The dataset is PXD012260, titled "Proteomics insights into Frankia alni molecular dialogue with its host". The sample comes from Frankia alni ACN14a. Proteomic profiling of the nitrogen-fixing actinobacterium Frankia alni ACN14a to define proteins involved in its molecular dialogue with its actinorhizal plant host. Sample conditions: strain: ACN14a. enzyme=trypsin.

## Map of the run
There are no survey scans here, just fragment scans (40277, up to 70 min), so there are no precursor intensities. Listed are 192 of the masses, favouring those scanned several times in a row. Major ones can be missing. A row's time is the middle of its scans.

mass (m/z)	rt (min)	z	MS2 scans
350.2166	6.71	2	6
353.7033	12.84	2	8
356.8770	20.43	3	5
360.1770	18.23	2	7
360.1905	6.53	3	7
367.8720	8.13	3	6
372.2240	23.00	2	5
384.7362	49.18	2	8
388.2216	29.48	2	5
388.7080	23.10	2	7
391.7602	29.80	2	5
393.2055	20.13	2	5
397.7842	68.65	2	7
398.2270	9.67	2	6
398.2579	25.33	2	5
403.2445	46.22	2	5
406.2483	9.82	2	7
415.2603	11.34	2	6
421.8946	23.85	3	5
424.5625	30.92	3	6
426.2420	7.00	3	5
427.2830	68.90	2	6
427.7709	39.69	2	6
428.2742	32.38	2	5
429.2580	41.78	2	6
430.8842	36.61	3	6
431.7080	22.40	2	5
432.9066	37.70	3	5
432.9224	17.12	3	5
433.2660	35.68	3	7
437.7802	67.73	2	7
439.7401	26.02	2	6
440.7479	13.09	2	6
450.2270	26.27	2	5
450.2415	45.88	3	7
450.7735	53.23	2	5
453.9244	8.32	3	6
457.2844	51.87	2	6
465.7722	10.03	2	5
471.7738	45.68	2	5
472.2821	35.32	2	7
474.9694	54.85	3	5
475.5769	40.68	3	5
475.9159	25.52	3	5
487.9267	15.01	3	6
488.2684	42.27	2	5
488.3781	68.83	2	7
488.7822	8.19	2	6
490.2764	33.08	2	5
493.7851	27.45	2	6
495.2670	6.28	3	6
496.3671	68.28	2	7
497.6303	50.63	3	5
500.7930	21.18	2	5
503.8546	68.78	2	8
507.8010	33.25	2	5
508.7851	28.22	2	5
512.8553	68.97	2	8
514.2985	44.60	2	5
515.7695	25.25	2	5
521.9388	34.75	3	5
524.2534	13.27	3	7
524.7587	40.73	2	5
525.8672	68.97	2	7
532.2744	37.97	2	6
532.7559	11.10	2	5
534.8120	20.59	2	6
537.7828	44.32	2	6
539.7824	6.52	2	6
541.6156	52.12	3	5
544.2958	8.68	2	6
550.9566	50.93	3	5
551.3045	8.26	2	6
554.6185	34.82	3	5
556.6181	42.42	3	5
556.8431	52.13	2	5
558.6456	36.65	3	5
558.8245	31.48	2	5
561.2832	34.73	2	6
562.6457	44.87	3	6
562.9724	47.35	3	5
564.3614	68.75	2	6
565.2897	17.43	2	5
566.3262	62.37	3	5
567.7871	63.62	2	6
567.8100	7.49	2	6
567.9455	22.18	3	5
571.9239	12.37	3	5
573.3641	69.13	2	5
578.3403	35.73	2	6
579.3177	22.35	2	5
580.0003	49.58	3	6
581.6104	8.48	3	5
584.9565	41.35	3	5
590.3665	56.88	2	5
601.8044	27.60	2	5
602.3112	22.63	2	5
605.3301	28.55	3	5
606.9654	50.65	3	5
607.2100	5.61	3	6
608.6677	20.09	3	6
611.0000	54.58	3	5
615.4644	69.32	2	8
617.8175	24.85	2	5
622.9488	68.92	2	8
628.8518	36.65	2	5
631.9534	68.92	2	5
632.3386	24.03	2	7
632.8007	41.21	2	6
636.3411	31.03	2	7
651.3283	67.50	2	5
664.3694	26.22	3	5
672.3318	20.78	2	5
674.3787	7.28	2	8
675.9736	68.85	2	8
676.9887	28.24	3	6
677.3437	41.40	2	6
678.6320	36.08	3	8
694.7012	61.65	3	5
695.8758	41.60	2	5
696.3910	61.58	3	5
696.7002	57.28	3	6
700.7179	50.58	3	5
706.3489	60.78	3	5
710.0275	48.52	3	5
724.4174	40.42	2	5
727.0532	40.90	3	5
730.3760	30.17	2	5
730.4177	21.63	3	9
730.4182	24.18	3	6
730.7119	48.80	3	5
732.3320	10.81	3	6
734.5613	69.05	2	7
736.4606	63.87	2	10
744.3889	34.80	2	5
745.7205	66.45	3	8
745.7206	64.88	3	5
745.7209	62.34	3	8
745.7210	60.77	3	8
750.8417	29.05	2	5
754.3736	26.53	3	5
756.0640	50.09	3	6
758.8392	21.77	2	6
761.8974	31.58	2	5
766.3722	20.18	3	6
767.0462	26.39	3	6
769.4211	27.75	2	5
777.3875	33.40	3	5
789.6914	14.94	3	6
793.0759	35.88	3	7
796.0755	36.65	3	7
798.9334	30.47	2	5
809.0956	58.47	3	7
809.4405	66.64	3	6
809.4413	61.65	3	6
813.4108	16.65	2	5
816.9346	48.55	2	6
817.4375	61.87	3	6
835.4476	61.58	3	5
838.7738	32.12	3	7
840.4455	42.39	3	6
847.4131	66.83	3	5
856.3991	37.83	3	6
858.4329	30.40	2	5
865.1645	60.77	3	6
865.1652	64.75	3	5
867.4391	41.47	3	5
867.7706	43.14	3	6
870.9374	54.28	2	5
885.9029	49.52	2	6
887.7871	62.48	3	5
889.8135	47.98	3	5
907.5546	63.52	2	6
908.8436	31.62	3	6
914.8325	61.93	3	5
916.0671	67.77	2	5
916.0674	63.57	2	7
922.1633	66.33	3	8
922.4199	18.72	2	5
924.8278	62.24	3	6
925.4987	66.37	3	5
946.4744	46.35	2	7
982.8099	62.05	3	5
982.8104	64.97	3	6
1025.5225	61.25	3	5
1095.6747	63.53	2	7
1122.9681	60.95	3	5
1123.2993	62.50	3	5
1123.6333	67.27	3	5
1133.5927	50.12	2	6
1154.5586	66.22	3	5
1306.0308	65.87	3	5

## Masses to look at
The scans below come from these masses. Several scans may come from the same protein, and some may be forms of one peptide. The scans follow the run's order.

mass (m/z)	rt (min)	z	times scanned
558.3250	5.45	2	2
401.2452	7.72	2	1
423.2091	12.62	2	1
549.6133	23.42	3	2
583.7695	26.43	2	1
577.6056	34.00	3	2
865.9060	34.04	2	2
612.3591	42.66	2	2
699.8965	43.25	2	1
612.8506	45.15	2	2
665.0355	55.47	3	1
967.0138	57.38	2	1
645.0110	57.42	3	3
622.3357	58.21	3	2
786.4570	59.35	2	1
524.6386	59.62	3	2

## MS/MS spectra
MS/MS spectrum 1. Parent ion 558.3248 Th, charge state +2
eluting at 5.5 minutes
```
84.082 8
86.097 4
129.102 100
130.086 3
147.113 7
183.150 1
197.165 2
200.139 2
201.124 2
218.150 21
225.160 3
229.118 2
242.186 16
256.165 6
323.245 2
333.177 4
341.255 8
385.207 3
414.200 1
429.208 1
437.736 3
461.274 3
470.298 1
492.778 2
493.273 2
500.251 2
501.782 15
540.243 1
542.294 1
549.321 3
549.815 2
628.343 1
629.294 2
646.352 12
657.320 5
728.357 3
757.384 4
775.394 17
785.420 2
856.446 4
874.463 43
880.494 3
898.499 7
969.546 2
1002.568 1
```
Peptide candidates:
1. LKVEGQKDAK (confidence 0.99)
Ion assignments:
m/z 147.113: y_1
m/z 218.150: y_2
m/z 333.177: y_3
m/z 461.274: y_4
m/z 646.352: y_6
m/z 775.394: y_7
m/z 874.463: y_8
m/z 437.736: y_8 2+
m/z 1002.568: y_9
m/z 501.782: y_9 2+
m/z 242.186: b_2
m/z 341.255: b_3
m/z 470.298: b_4
m/z 898.499: b_8
m/z 969.546: b_9
m/z 129.102: y_1-H2O
m/z 130.086: y_1-NH3
m/z 200.139: y_2-H2O
m/z 201.124: y_2-NH3
m/z 628.343: y_6-H2O
m/z 757.384: y_7-H2O
m/z 856.446: y_8-H2O
m/z 492.778: y_9-H2O 2+
m/z 493.273: y_9-NH3 2+
m/z 225.160: b_2-NH3
m/z 323.245: b_3-H2O
m/z 880.494: b_8-H2O
m/z 549.321: precursor-H2O 2+
m/z 549.815: precursor-NH3 2+
m/z 229.118: int(VE)
m/z 414.200: int(VEGQ)
m/z 429.208: int(GQKD)
m/z 84.082: imm(K-NH3)
m/z 86.097: imm(L/I)

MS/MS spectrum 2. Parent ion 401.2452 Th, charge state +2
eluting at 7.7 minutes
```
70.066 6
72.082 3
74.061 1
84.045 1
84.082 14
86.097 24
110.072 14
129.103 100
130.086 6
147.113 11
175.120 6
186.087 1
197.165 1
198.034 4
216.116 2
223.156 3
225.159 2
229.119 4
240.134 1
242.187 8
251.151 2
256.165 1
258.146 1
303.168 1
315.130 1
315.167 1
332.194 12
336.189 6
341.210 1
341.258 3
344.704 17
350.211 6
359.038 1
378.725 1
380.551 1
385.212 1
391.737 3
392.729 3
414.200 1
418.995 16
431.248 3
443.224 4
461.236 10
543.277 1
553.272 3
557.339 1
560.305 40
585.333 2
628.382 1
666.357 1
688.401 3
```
Relative to scan 1, this peptide measures about 314.16 Da lighter. Shared peaks include that scan's b_2, b_3 and y_1. Shifted by that mass, divided by the ion's charge: that scan's y_6 to 332.194 (y_3 here), y_7 to 461.236 (y_4 here), y_8 to 560.305 (y_5 here), y_9 to 688.401 (y_6 here), y_9 2+ to 344.704 (y_6 2+ here).
Peptide candidates:
1. LKVEGQK (confidence 0.99)
Ion assignments:
m/z 147.113: y_1
m/z 332.194: y_3
m/z 461.236: y_4
m/z 560.305: y_5
m/z 688.401: y_6
m/z 344.704: y_6 2+
m/z 242.187: b_2
m/z 341.258: b_3
m/z 129.103: y_1-H2O
m/z 130.086: y_1-NH3
m/z 258.146: y_2-NH3
m/z 315.167: y_3-NH3
m/z 443.224: y_4-H2O
m/z 543.277: y_5-NH3
m/z 336.189: y_6-NH3 2+
m/z 225.159: b_2-NH3
m/z 392.729: precursor-NH3 2+
m/z 186.087: int(GQ)
m/z 229.119: int(VE)
m/z 315.130: int(EGQ)
m/z 414.200: int(VEGQ)
m/z 72.082: imm(V)
m/z 84.045: imm(E-H2O)
m/z 84.082: imm(K-NH3)
m/z 86.097: imm(L/I)

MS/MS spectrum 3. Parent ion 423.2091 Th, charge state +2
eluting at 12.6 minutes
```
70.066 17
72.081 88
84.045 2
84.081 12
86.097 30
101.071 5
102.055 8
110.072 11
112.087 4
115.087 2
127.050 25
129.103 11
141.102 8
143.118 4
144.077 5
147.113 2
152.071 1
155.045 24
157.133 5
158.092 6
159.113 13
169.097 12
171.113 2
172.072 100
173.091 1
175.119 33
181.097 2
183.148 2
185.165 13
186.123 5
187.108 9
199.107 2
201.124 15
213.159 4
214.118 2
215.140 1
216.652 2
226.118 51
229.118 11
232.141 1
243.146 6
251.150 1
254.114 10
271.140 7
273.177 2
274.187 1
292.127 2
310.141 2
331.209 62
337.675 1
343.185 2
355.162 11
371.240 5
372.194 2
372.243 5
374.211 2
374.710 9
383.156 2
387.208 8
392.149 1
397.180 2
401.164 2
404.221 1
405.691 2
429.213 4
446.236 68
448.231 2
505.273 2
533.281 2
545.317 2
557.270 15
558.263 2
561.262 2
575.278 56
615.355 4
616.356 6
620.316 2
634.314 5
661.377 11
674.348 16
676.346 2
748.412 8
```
Peptide candidates:
1. GNVEDGVR (confidence 0.99)
Ion assignments:
m/z 175.119: y_1
m/z 274.187: y_2
m/z 331.209: y_3
m/z 446.236: y_4
m/z 575.278: y_5
m/z 674.348: y_6
m/z 337.675: y_6 2+
m/z 172.072: b_2
m/z 271.140: b_3
m/z 158.092: y_1-NH3
m/z 429.213: y_4-NH3
m/z 557.270: y_5-H2O
m/z 155.045: b_2-NH3
m/z 254.114: b_3-NH3
m/z 383.156: b_4-NH3
m/z 144.077: a_2
m/z 243.146: a_3
m/z 186.123: int(NV-CO)
m/z 201.124: int(VE-CO)
m/z 214.118: int(NV)
m/z 229.118: int(VE)
m/z 401.164: int(VEDG)
m/z 72.081: imm(V)
m/z 84.045: imm(E-H2O)
m/z 102.055: imm(E)
m/z 112.087: imm(R-NH3)

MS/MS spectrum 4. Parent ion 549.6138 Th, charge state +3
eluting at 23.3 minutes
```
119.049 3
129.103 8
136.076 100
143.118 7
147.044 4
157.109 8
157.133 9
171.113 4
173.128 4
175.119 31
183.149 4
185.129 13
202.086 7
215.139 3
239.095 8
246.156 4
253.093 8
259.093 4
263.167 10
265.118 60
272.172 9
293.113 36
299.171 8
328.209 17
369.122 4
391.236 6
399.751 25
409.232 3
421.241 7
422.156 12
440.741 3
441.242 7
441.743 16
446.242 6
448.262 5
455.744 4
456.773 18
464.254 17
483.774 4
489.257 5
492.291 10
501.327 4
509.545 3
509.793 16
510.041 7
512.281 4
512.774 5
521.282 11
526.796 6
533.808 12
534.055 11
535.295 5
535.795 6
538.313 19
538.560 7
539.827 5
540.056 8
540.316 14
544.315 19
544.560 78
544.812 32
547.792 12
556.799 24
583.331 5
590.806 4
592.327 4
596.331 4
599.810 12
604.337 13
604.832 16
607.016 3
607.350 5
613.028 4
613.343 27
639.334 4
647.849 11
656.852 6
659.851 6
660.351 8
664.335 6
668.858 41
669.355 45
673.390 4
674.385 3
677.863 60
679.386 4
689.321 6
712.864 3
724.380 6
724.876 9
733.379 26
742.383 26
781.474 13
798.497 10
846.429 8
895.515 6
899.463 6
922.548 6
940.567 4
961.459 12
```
Peptide candidates:
1. YEELAAEADRARPR (confidence 0.99)
Ion assignments:
m/z 175.119: y_1
m/z 272.172: y_2
m/z 328.209: y_5 2+
m/z 421.241: y_7 2+
m/z 521.282: y_9 2+
m/z 556.799: y_10 2+
m/z 613.343: y_11 2+
m/z 409.232: y_11 3+
m/z 677.863: y_12 2+
m/z 742.383: y_13 2+
m/z 293.113: b_2
m/z 422.156: b_3
m/z 157.109: y_1-H2O
m/z 512.281: y_9-H2O 2+
m/z 512.774: y_9-NH3 2+
m/z 547.792: y_10-H2O 2+
m/z 604.337: y_11-H2O 2+
m/z 604.832: y_11-NH3 2+
m/z 668.858: y_12-H2O 2+
m/z 669.355: y_12-NH3 2+
m/z 733.379: y_13-H2O 2+
m/z 265.118: a_2
m/z 157.133: int(LA-CO)
m/z 185.129: int(LA)
m/z 259.093: int(EE)
m/z 136.076: imm(Y)

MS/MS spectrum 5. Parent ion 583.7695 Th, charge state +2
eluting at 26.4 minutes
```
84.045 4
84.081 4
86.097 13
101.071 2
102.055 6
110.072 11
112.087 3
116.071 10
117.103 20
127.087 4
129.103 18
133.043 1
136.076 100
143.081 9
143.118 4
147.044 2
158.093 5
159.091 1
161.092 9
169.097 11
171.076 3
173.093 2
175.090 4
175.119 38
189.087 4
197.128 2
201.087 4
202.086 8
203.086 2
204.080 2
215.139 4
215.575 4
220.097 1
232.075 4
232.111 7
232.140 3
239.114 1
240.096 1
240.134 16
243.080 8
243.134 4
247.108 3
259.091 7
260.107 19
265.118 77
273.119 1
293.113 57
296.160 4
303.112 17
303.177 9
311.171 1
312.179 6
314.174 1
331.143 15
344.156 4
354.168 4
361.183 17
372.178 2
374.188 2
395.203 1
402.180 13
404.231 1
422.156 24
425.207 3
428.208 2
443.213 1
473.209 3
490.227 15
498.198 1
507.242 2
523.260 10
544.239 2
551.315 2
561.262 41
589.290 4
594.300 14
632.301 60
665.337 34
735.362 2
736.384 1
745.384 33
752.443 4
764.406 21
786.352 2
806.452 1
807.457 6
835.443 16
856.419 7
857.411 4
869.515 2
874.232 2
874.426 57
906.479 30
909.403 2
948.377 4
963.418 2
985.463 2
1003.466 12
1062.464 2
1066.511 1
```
Relative to scan 4, the neutral mass is about 480.30 Da lighter. The peaks in common include that scan's b_2, b_3 and y_1.
Peptide candidates:
1. YEELAAEADR (confidence 0.99)
Ion assignments:
m/z 175.119: y_1
m/z 361.183: y_3
m/z 490.227: y_4
m/z 561.262: y_5
m/z 632.301: y_6
m/z 745.384: y_7
m/z 874.426: y_8
m/z 1003.466: y_9
m/z 293.113: b_2
m/z 422.156: b_3
m/z 158.093: y_1-NH3
m/z 273.119: y_2-NH3
m/z 344.156: y_3-NH3
m/z 544.239: y_5-NH3
m/z 856.419: y_8-H2O
m/z 985.463: y_9-H2O
m/z 265.118: a_2
m/z 143.081: int(AA)
m/z 173.093: int(AE-CO)
m/z 201.087: int(AE)
m/z 215.139: int(EL-CO)
m/z 243.134: int(EL)
m/z 259.091: int(EE)
m/z 354.168: int(EEL-H2O)
m/z 372.178: int(EEL)
m/z 443.213: int(EELA)
m/z 84.045: imm(E-H2O)
m/z 86.097: imm(L/I)
m/z 102.055: imm(E)
m/z 112.087: imm(R-NH3)
m/z 136.076: imm(Y)

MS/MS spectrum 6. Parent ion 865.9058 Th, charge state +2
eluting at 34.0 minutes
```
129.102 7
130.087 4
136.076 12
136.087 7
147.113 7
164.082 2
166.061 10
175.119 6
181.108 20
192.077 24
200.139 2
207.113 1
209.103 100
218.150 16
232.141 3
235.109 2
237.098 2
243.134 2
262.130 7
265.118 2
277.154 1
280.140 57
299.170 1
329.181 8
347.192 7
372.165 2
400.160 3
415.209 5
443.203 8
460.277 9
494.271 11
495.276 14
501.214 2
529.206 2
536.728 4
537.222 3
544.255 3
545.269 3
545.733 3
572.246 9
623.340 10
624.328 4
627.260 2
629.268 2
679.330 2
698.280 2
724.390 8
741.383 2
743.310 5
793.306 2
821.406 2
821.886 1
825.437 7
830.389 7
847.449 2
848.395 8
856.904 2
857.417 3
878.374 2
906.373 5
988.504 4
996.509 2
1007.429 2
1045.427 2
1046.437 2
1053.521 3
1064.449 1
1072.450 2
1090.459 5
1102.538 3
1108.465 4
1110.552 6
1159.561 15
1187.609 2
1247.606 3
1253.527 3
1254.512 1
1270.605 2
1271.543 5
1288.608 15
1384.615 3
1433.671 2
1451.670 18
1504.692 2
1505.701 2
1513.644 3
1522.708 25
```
Peptide candidates:
1. AHAYEGNYTTYLEAK (confidence 0.99)
Ion assignments:
m/z 147.113: y_1
m/z 218.150: y_2
m/z 347.192: y_3
m/z 460.277: y_4
m/z 623.340: y_5
m/z 724.390: y_6
m/z 825.437: y_7
m/z 988.504: y_8
m/z 1102.538: y_9
m/z 1159.561: y_10
m/z 1288.608: y_11
m/z 1451.670: y_12
m/z 1522.708: y_13
m/z 830.389: y_14 2+
m/z 209.103: b_2
m/z 280.140: b_3
m/z 443.203: b_4
m/z 572.246: b_5
m/z 629.268: b_6
m/z 743.310: b_7
m/z 906.373: b_8
m/z 1007.429: b_9
m/z 1108.465: b_10
m/z 1271.543: b_11
m/z 1384.615: b_12
m/z 129.102: y_1-H2O
m/z 130.087: y_1-NH3
m/z 200.139: y_2-H2O
m/z 329.181: y_3-H2O
m/z 1270.605: y_11-H2O
m/z 1433.671: y_12-H2O
m/z 1504.692: y_13-H2O
m/z 262.130: b_3-H2O
m/z 1090.459: b_10-H2O
m/z 545.733: b_10-H2O 2+
m/z 1253.527: b_11-H2O
m/z 1254.512: b_11-NH3
m/z 627.260: b_11-H2O 2+
m/z 181.108: a_2
m/z 415.209: a_4
m/z 544.255: a_5
m/z 878.374: a_8
m/z 856.904: precursor-H2O 2+
m/z 207.113: int(AY-CO)
m/z 235.109: int(AY)
m/z 243.134: int(LE)
m/z 265.118: int(YT)
m/z 277.154: int(YL)
m/z 372.165: int(HAY)
m/z 136.076: imm(Y)
m/z 1505.701: y_13-H2O isotope

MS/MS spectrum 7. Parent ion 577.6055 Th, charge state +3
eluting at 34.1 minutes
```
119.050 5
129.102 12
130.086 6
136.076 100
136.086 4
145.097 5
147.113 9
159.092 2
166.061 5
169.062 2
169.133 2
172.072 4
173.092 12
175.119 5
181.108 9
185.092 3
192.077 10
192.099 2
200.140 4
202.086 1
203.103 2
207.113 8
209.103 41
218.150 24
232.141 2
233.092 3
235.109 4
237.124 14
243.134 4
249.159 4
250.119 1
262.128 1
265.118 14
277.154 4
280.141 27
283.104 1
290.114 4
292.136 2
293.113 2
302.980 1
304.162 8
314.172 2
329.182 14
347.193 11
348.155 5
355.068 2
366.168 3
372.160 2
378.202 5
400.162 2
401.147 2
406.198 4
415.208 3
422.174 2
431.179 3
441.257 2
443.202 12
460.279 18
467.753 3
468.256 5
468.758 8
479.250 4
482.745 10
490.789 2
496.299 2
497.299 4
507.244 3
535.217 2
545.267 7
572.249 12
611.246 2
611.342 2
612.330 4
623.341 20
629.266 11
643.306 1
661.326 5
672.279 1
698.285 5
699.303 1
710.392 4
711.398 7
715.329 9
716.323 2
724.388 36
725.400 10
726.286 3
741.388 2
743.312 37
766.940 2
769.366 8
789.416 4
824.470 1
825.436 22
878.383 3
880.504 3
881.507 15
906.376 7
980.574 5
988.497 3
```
The same neutral mass as scan 6, at another charge and at about the same time. The peaks in common include scan 6's y_1, y_2, y_3, y_4, y_5, y_6, y_7 and y_8.
Peptide candidates:
1. AHAYEGNYTTYLEAK (confidence 0.99)
Ion assignments:
m/z 147.113: y_1
m/z 218.150: y_2
m/z 347.193: y_3
m/z 460.279: y_4
m/z 623.341: y_5
m/z 724.388: y_6
m/z 825.436: y_7
m/z 988.497: y_8
m/z 209.103: b_2
m/z 280.141: b_3
m/z 443.202: b_4
m/z 572.249: b_5
m/z 629.266: b_6
m/z 743.312: b_7
m/z 372.160: b_7 2+
m/z 906.376: b_8
m/z 129.102: y_1-H2O
m/z 130.086: y_1-NH3
m/z 200.140: y_2-H2O
m/z 329.182: y_3-H2O
m/z 262.128: b_3-H2O
m/z 726.286: b_7-NH3
m/z 181.108: a_2
m/z 415.208: a_4
m/z 878.383: a_8
m/z 172.072: int(GN)
m/z 185.092: int(TT-H2O)
m/z 203.103: int(TT)
m/z 207.113: int(AY-CO)
m/z 235.109: int(AY)
m/z 237.124: int(YT-CO)
m/z 243.134: int(LE)
m/z 249.159: int(YL-CO)
m/z 265.118: int(YT)
m/z 277.154: int(YL)
m/z 293.113: int(YE)
m/z 314.172: int(LEA)
m/z 348.155: int(YTT-H2O)
m/z 366.168: int(YTT)
m/z 378.202: int(TYL)
m/z 406.198: int(YLE)
m/z 479.250: int(TTYL)
m/z 507.244: int(TYLE)
m/z 136.076: imm(Y)

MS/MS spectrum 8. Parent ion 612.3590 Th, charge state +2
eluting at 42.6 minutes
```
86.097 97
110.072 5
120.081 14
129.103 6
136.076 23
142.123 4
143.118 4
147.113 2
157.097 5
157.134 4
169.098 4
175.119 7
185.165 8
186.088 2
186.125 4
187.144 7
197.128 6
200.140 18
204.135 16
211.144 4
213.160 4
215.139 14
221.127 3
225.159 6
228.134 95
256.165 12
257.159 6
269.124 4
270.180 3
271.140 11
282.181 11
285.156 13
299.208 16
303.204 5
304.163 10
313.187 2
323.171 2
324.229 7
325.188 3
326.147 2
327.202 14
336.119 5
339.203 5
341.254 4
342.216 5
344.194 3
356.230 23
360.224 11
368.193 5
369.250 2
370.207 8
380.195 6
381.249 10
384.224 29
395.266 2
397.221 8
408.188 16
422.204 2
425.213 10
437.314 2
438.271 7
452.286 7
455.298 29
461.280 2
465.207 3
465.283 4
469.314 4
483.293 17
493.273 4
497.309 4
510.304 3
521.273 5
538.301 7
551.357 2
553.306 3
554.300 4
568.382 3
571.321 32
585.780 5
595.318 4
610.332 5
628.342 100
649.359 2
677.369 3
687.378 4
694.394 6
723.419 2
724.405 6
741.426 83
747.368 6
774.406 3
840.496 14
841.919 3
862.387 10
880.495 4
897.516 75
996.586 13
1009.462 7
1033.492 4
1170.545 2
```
Peptide candidates:
1. GGIVGVIGPNGVGK (confidence 0.99)
Ion assignments:
m/z 147.113: y_1
m/z 204.135: y_2
m/z 303.204: y_3
m/z 360.224: y_4
m/z 571.321: y_6
m/z 628.342: y_7
m/z 741.426: y_8
m/z 840.496: y_9
m/z 897.516: y_10
m/z 996.586: y_11
m/z 228.134: b_3
m/z 327.202: b_4
m/z 384.224: b_5
m/z 483.293: b_6
m/z 129.103: y_1-H2O
m/z 186.125: y_2-H2O
m/z 342.216: y_4-H2O
m/z 724.405: y_8-NH3
m/z 880.495: y_10-NH3
m/z 465.283: b_6-H2O
m/z 200.140: a_3
m/z 299.208: a_4
m/z 356.230: a_5
m/z 455.298: a_6
m/z 157.097: int(VG)
m/z 185.165: int(IV-CO)
m/z 213.160: int(IV)
m/z 256.165: int(VGV)
m/z 269.124: int(GPN)
m/z 270.180: int(GIV)
m/z 271.140: int(NGV)
m/z 326.147: int(GPNG)
m/z 368.193: int(PNGV)
m/z 369.250: int(IVGV)
m/z 425.213: int(PNGVG)
m/z 86.097: imm(L/I)

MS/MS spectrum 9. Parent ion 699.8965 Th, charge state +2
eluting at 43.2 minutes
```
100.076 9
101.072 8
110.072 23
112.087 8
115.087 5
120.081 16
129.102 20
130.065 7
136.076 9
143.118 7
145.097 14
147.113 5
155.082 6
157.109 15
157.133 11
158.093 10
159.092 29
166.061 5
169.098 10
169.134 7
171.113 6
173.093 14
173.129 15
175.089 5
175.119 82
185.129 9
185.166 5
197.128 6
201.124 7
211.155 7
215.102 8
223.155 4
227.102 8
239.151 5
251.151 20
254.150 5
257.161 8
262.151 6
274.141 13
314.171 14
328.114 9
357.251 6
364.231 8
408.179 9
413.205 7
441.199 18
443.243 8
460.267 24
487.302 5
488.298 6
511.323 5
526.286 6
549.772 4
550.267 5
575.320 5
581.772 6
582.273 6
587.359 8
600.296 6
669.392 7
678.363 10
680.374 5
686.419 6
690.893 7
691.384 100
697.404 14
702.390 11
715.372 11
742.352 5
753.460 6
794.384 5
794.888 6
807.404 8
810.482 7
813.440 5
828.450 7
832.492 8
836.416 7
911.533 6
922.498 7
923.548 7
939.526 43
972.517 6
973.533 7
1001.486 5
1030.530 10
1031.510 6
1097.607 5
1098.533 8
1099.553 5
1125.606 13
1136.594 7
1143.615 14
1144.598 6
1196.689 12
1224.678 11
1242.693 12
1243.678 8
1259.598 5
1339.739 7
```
Peptide candidates:
1. RVLAQELEWVR (confidence 0.99)
Ion assignments:
m/z 175.119: y_1
m/z 460.267: y_3
m/z 702.390: y_5
m/z 1030.530: y_8
m/z 1143.615: y_9
m/z 1242.693: y_10
m/z 697.404: b_6
m/z 810.482: b_7
m/z 939.526: b_8
m/z 1125.606: b_9
m/z 1224.678: b_10
m/z 157.109: y_1-H2O
m/z 158.093: y_1-NH3
m/z 257.161: y_2-NH3
m/z 443.243: y_3-NH3
m/z 239.151: b_2-NH3
m/z 680.374: b_6-NH3
m/z 922.498: b_8-NH3
m/z 911.533: a_8
m/z 1097.607: a_9
m/z 690.893: precursor-H2O 2+
m/z 691.384: precursor-NH3 2+
m/z 101.072: imm(Q)
m/z 112.087: imm(R-NH3)
m/z 159.092: imm(W)

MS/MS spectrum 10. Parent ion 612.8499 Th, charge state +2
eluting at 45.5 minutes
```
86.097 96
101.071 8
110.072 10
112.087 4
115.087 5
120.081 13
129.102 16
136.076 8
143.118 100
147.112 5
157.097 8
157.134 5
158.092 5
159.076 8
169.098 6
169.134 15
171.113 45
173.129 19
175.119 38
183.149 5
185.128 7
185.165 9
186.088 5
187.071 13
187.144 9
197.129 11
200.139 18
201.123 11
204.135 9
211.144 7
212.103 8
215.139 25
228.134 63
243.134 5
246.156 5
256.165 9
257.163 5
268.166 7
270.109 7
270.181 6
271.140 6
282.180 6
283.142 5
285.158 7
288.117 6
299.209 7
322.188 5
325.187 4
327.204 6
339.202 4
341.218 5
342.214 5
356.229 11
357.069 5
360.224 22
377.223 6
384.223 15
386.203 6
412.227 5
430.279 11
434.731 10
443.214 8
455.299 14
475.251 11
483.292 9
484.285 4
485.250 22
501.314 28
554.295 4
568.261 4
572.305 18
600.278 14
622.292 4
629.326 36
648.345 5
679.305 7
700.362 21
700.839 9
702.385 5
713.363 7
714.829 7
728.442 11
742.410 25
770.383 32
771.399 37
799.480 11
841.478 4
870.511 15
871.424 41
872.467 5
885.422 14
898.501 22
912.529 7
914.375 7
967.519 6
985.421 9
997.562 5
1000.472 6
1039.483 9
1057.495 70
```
Against scan 8, this peptide measures about 0.98 Da heavier. Recurring here: scan 8's b_3, b_4, b_5, b_6, y_1, y_2 and y_4. Shifted by that mass: scan 8's y_6 to 572.305, y_7 to 629.326, y_8 to 742.410, y_9 to 841.478, y_10 to 898.501.
Peptide candidates:
1. GGIVGVIGPN[Deamidated]GVGK (confidence 0.99)
Ion assignments:
m/z 147.112: y_1
m/z 204.135: y_2
m/z 360.224: y_4
m/z 475.251: y_5
m/z 572.305: y_6
m/z 629.326: y_7
m/z 742.410: y_8
m/z 841.478: y_9
m/z 898.501: y_10
m/z 997.562: y_11
m/z 228.134: b_3
m/z 327.204: b_4
m/z 384.223: b_5
m/z 483.292: b_6
m/z 129.102: y_1-H2O
m/z 342.214: y_4-H2O
m/z 200.139: a_3
m/z 299.209: a_4
m/z 356.229: a_5
m/z 455.299: a_6
m/z 256.165: int(VGV)
m/z 268.166: int(IGP)
m/z 270.109: int(GPN[Deamidated])
m/z 270.181: int(GIV)
m/z 86.097: imm(L/I)

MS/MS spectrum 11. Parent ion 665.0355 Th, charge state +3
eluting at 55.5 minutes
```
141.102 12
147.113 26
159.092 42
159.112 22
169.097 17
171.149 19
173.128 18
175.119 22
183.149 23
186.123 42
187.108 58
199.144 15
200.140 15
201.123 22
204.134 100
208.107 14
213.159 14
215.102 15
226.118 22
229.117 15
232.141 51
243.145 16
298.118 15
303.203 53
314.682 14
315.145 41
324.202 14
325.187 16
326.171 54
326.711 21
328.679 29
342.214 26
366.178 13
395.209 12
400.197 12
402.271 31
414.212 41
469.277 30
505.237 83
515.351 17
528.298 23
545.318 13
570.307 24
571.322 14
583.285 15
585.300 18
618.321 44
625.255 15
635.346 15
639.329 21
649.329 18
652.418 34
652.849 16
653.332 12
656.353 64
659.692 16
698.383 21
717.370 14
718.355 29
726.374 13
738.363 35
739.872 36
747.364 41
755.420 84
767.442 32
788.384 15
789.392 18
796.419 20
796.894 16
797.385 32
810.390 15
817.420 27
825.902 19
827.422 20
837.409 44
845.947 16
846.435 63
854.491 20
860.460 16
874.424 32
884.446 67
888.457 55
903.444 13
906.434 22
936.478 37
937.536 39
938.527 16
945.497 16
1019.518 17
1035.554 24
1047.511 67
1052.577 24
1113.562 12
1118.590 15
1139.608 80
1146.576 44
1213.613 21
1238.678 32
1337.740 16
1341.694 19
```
Peptide candidates:
1. KNVWQVVSDGLDHIVVGK (confidence 0.99)
Ion assignments:
m/z 147.113: y_1
m/z 204.134: y_2
m/z 303.203: y_3
m/z 402.271: y_4
m/z 515.351: y_5
m/z 652.418: y_6
m/z 326.711: y_6 2+
m/z 767.442: y_7
m/z 937.536: y_9
m/z 469.277: y_9 2+
m/z 1052.577: y_10
m/z 1139.608: y_11
m/z 570.307: y_11 2+
m/z 1238.678: y_12
m/z 1337.740: y_13
m/z 243.145: b_2
m/z 342.214: b_3
m/z 528.298: b_4
m/z 656.353: b_5
m/z 328.679: b_5 2+
m/z 755.420: b_6
m/z 854.491: b_7
m/z 1113.562: b_10
m/z 1341.694: b_12
m/z 739.872: b_13 2+
m/z 796.419: b_14 2+
m/z 845.947: b_15 2+
m/z 186.123: y_2-H2O
m/z 187.108: y_2-NH3
m/z 1035.554: y_10-NH3
m/z 226.118: b_2-NH3
m/z 324.202: b_3-H2O
m/z 325.187: b_3-NH3
m/z 639.329: b_5-NH3
m/z 171.149: int(VV-CO)
m/z 199.144: int(VV)
m/z 201.123: int(LD-CO)
m/z 213.159: int(IV)
m/z 229.117: int(LD)
m/z 315.145: int(WQ)
m/z 366.178: int(LDH)
m/z 400.197: int(NVW)
m/z 414.212: int(VWQ)
m/z 159.092: imm(W)

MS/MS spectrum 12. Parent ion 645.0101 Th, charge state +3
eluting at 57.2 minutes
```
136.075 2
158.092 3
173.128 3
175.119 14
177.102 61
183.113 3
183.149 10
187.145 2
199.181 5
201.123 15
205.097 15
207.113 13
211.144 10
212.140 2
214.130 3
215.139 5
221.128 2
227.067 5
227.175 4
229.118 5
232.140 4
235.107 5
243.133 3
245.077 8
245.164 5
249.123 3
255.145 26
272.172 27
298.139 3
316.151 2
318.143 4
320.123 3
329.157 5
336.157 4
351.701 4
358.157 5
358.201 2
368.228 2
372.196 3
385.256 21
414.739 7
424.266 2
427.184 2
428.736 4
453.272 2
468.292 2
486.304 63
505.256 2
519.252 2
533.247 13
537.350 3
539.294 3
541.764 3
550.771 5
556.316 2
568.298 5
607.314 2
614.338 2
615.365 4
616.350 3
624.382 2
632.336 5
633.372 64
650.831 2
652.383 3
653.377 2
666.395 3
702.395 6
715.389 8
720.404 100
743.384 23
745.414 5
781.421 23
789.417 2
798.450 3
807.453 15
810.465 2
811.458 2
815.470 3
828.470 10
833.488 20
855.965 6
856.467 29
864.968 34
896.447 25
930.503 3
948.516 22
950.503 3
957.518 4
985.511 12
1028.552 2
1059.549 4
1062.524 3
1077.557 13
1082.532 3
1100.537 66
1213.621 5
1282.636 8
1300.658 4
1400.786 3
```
Peptide candidates:
1. GFDGRPLIEDLSFTLPR (confidence 0.99)
Ion assignments:
m/z 175.119: y_1
m/z 272.172: y_2
m/z 385.256: y_3
m/z 486.304: y_4
m/z 633.372: y_5
m/z 720.404: y_6
m/z 833.488: y_7
m/z 948.516: y_8
m/z 1077.557: y_9
m/z 1400.786: y_12
m/z 807.453: y_14 2+
m/z 864.968: y_15 2+
m/z 205.097: b_2
m/z 320.123: b_3
m/z 533.247: b_5
m/z 743.384: b_7
m/z 372.196: b_7 2+
m/z 856.467: b_8
m/z 428.736: b_8 2+
m/z 985.511: b_9
m/z 1100.537: b_10
m/z 550.771: b_10 2+
m/z 1213.621: b_11
m/z 607.314: b_11 2+
m/z 1300.658: b_12
m/z 650.831: b_12 2+
m/z 158.092: y_1-NH3
m/z 255.145: y_2-NH3
m/z 368.228: y_3-NH3
m/z 468.292: y_4-H2O
m/z 615.365: y_5-H2O
m/z 616.350: y_5-NH3
m/z 702.395: y_6-H2O
m/z 351.701: y_6-H2O 2+
m/z 815.470: y_7-H2O
m/z 930.503: y_8-H2O
m/z 1059.549: y_9-H2O
m/z 798.450: y_14-H2O 2+
m/z 855.965: y_15-H2O 2+
m/z 1082.532: b_10-H2O
m/z 541.764: b_10-H2O 2+
m/z 1282.636: b_12-H2O
m/z 177.102: a_2
m/z 715.389: a_7
m/z 828.470: a_8
m/z 957.518: a_9
m/z 173.128: int(LS-CO)
m/z 183.113: int(LS-H2O)
m/z 183.149: int(PL-CO)
m/z 187.145: int(TL-CO)
m/z 199.181: int(LI-CO)
m/z 201.123: int(LS)
m/z 207.113: int(SF-CO)
m/z 211.144: int(PL)
m/z 214.130: int(GR)
m/z 215.139: int(TL)
m/z 221.128: int(FT-CO)
m/z 227.067: int(ED-H2O)
m/z 227.175: int(LI)
m/z 229.118: int(DL)
m/z 235.107: int(SF)
m/z 243.133: int(IE)
m/z 245.077: int(ED)
m/z 249.123: int(FT)
m/z 298.139: int(DLS-H2O)
m/z 316.151: int(DLS)
m/z 318.143: int(SFT-H2O)
m/z 329.157: int(DGR)
m/z 336.157: int(SFT)
m/z 424.266: int(GRPL)
m/z 453.272: int(PLIE)
m/z 568.298: int(PLIED)

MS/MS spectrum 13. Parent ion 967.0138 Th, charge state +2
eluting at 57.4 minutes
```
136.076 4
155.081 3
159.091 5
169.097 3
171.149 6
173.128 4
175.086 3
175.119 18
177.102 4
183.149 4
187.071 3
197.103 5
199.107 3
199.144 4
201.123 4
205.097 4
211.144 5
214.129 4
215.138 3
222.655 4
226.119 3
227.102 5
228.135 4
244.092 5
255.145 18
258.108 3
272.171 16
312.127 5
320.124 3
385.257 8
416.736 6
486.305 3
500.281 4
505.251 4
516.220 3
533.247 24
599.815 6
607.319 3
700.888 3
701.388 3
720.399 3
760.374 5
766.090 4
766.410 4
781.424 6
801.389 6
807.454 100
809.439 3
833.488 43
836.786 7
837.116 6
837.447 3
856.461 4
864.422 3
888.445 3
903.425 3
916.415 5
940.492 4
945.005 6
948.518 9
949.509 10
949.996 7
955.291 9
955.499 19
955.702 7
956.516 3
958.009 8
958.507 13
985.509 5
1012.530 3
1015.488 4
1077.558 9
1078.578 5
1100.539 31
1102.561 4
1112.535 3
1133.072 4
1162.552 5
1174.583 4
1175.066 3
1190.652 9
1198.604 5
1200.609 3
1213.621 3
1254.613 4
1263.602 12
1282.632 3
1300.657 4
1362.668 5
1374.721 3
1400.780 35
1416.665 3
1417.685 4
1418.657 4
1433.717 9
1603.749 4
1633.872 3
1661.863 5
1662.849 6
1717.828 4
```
Same neutral mass as scan 12, at another charge and at about the same time. The peaks in common include that scan's y_3, y_4, y_6, y_7, y_8, y_9, y_12 and y_14 2+.
Peptide candidates:
1. GFDGRPLIEDLSFTLPR (confidence 0.99)
Ion assignments:
m/z 175.119: y_1
m/z 272.171: y_2
m/z 385.257: y_3
m/z 486.305: y_4
m/z 720.399: y_6
m/z 833.488: y_7
m/z 948.518: y_8
m/z 1077.558: y_9
m/z 1190.652: y_10
m/z 1400.780: y_12
m/z 700.888: y_12 2+
m/z 807.454: y_14 2+
m/z 205.097: b_2
m/z 320.124: b_3
m/z 533.247: b_5
m/z 856.461: b_8
m/z 985.509: b_9
m/z 1100.539: b_10
m/z 1213.621: b_11
m/z 607.319: b_11 2+
m/z 1300.657: b_12
m/z 1661.863: b_15
m/z 255.145: y_2-NH3
m/z 516.220: b_5-NH3
m/z 1282.632: b_12-H2O
m/z 177.102: a_2
m/z 505.251: a_5
m/z 958.009: precursor-H2O 2+
m/z 958.507: precursor-NH3 2+
m/z 173.128: int(LS-CO)
m/z 183.149: int(PL-CO)
m/z 201.123: int(LS)
m/z 211.144: int(PL)
m/z 214.129: int(GR)
m/z 215.138: int(TL)
m/z 701.388: y_12 2+ isotope

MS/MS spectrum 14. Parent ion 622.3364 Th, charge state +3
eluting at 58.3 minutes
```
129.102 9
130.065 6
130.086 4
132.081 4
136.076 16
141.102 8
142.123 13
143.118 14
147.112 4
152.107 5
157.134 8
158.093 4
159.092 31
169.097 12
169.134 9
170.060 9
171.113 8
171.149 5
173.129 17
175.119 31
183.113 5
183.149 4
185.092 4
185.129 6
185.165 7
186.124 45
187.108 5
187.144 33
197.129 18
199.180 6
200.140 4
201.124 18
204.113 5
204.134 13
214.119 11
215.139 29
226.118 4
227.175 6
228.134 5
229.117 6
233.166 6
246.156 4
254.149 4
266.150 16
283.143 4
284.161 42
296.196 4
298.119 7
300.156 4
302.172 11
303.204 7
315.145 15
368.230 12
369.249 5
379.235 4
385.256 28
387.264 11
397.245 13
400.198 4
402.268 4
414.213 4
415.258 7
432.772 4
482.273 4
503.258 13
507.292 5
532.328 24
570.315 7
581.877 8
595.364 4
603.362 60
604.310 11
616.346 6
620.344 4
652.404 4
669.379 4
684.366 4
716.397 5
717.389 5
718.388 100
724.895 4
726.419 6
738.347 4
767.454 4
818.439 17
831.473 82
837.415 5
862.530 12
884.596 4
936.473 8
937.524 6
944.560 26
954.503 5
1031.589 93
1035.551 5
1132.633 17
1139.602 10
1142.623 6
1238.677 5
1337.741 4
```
Compared with scan 11, this peptide measures about 128.10 Da lighter. Recurring here: that scan's y_3, y_4, y_6, y_7, y_11, y_11 2+, y_12 and y_13. Moved by the same mass: scan 11's b_3 to 214.119 (b_2 here), b_4 to 400.198 (b_3 here).
Peptide candidates:
1. NVWQVVSDGLDHIVVGK (confidence 0.99)
Ion assignments:
m/z 147.112: y_1
m/z 204.134: y_2
m/z 303.204: y_3
m/z 152.107: y_3 2+
m/z 402.268: y_4
m/z 652.404: y_6
m/z 767.454: y_7
m/z 1139.602: y_11
m/z 570.315: y_11 2+
m/z 1238.677: y_12
m/z 1337.741: y_13
m/z 669.379: y_13 2+
m/z 214.119: b_2
m/z 400.198: b_3
m/z 129.102: y_1-H2O
m/z 130.086: y_1-NH3
m/z 187.108: y_2-NH3
m/z 862.530: y_8-H2O
m/z 1035.551: y_10-NH3
m/z 724.895: y_14-NH3 2+
m/z 186.124: a_2
m/z 159.092: imm(W)

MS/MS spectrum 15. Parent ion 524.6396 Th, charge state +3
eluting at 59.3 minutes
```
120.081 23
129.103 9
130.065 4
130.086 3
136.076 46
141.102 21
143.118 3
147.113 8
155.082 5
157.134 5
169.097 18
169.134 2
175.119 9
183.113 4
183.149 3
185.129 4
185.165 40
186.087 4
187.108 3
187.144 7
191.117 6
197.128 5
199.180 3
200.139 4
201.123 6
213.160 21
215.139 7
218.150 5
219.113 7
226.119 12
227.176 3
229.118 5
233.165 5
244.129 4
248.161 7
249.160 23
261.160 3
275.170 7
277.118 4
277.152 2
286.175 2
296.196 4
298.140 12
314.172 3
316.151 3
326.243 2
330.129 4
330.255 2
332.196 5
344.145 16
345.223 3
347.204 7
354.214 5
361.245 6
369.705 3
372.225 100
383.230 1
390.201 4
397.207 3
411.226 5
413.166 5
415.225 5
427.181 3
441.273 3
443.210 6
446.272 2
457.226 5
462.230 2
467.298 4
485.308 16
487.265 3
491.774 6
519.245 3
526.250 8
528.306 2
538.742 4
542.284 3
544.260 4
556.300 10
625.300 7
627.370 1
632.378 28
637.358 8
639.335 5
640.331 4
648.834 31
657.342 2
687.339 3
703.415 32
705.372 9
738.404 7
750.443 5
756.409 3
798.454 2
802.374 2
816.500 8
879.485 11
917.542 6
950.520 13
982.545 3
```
Peptide candidates:
1. VILDDVTLAFLPGAK (confidence 0.99)
Ion assignments:
m/z 147.113: y_1
m/z 218.150: y_2
m/z 275.170: y_3
m/z 372.225: y_4
m/z 485.308: y_5
m/z 632.378: y_6
m/z 703.415: y_7
m/z 816.500: y_8
m/z 917.542: y_9
m/z 213.160: b_2
m/z 326.243: b_3
m/z 441.273: b_4
m/z 556.300: b_5
m/z 756.409: b_7
m/z 129.103: y_1-H2O
m/z 130.086: y_1-NH3
m/z 200.139: y_2-H2O
m/z 201.123: y_2-NH3
m/z 354.214: y_4-H2O
m/z 637.358: b_6-H2O
m/z 738.404: b_7-H2O
m/z 185.165: a_2
m/z 528.306: a_5
m/z 155.082: int(PG)
m/z 157.134: int(LA-CO)
m/z 185.129: int(LA)
m/z 187.144: int(TL-CO)
m/z 191.117: int(AF-CO)
m/z 197.128: int(TL-H2O)
m/z 199.180: int(IL-CO)
m/z 215.139: int(TL)
m/z 219.113: int(AF)
m/z 226.119: int(PGA)
m/z 227.176: int(IL)
m/z 229.118: int(LD)
m/z 233.165: int(FL-CO)
m/z 261.160: int(FL)
m/z 286.175: int(TLA)
m/z 298.140: int(DVT-H2O)
m/z 316.151: int(DVT)
m/z 330.129: int(DDV)
m/z 332.196: int(LAF)
m/z 344.145: int(LDD)
m/z 443.210: int(LDDV)
m/z 457.226: int(ILDD)
m/z 120.081: imm(F)

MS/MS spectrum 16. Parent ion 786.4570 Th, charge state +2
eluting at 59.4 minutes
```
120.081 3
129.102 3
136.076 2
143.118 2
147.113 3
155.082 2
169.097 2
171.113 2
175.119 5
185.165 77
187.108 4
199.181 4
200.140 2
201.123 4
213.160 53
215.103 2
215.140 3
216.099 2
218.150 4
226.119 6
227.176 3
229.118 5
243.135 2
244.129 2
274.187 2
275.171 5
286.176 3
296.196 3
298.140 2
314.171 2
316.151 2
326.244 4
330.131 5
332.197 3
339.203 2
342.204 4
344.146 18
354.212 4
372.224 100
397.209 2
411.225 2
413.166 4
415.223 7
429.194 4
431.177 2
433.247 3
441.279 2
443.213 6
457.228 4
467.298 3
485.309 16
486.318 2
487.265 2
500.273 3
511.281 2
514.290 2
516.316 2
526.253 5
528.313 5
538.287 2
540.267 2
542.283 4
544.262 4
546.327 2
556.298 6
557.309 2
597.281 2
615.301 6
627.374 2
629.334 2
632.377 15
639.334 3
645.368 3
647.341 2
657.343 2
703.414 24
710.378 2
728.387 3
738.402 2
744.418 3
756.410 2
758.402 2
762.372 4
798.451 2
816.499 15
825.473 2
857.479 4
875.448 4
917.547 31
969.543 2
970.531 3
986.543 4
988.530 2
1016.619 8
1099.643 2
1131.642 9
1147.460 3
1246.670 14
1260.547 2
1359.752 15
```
Same neutral mass as scan 15, in a different charge state and at about the same time. Recurring here: that scan's y_2, y_3, y_4, y_5, y_6, y_7, y_8 and y_9.
Peptide candidates:
1. VILDDVTLAFLPGAK (confidence 0.99)
Ion assignments:
m/z 147.113: y_1
m/z 218.150: y_2
m/z 275.171: y_3
m/z 372.224: y_4
m/z 485.309: y_5
m/z 632.377: y_6
m/z 703.414: y_7
m/z 816.499: y_8
m/z 917.547: y_9
m/z 1016.619: y_10
m/z 1131.642: y_11
m/z 1246.670: y_12
m/z 1359.752: y_13
m/z 213.160: b_2
m/z 326.244: b_3
m/z 556.298: b_5
m/z 756.410: b_7
m/z 129.102: y_1-H2O
m/z 200.140: y_2-H2O
m/z 201.123: y_2-NH3
m/z 354.212: y_4-H2O
m/z 538.287: b_5-H2O
m/z 738.402: b_7-H2O
m/z 185.165: a_2
m/z 155.082: int(PG)
m/z 187.108: int(DV-CO)
m/z 199.181: int(IL-CO)
m/z 215.103: int(DV)
m/z 215.140: int(TL)
m/z 226.119: int(PGA)
m/z 227.176: int(IL)
m/z 229.118: int(LD)
m/z 286.176: int(TLA)
m/z 298.140: int(DVT-H2O)
m/z 316.151: int(DVT)
m/z 330.131: int(DDV)
m/z 332.197: int(LAF)
m/z 339.203: int(LPGA)
m/z 342.204: int(ILD)
m/z 344.146: int(LDD)
m/z 431.177: int(DDVT)
m/z 433.247: int(TLAF)
m/z 443.213: int(LDDV)
m/z 457.228: int(ILDD)
m/z 120.081: imm(F)

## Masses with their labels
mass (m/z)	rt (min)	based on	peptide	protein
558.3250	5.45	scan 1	LKVEGQKDAK	ettA
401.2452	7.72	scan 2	LKVEGQK	ettA
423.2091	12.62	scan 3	GNVEDGVR	ettA
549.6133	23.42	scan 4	YEELAAEADRARPR	ettA
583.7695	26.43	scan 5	YEELAAEADR	ettA
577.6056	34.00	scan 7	AHAYEGNYTTYLEAK	ettA
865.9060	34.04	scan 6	AHAYEGNYTTYLEAK	ettA
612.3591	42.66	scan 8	GGIVGVIGPNGVGK	ettA
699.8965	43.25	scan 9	RVLAQELEWVR	ettA
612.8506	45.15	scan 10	GGIVGVIGPN[Deamidated]GVGK	ettA
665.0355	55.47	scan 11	KNVWQVVSDGLDHIVVGK	ettA
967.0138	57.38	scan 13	GFDGRPLIEDLSFTLPR	ettA
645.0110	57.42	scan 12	GFDGRPLIEDLSFTLPR	ettA
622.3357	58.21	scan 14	NVWQVVSDGLDHIVVGK	ettA
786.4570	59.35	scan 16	VILDDVTLAFLPGAK	ettA
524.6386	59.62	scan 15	VILDDVTLAFLPGAK	ettA

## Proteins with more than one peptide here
- Scans 1, 2, 3, 4, 5, 6, 7, 8, 9, 10, 11, 12, 13, 14, 15 and 16: 12 peptides of Energy-dependent translational throttle protein EttA (ettA, Q0RPN7). These scans cover residues 19-33, 87-94, 236-250, 254-263, 266-276, 293-306, 332-362 and 402-419 of its 560 residues.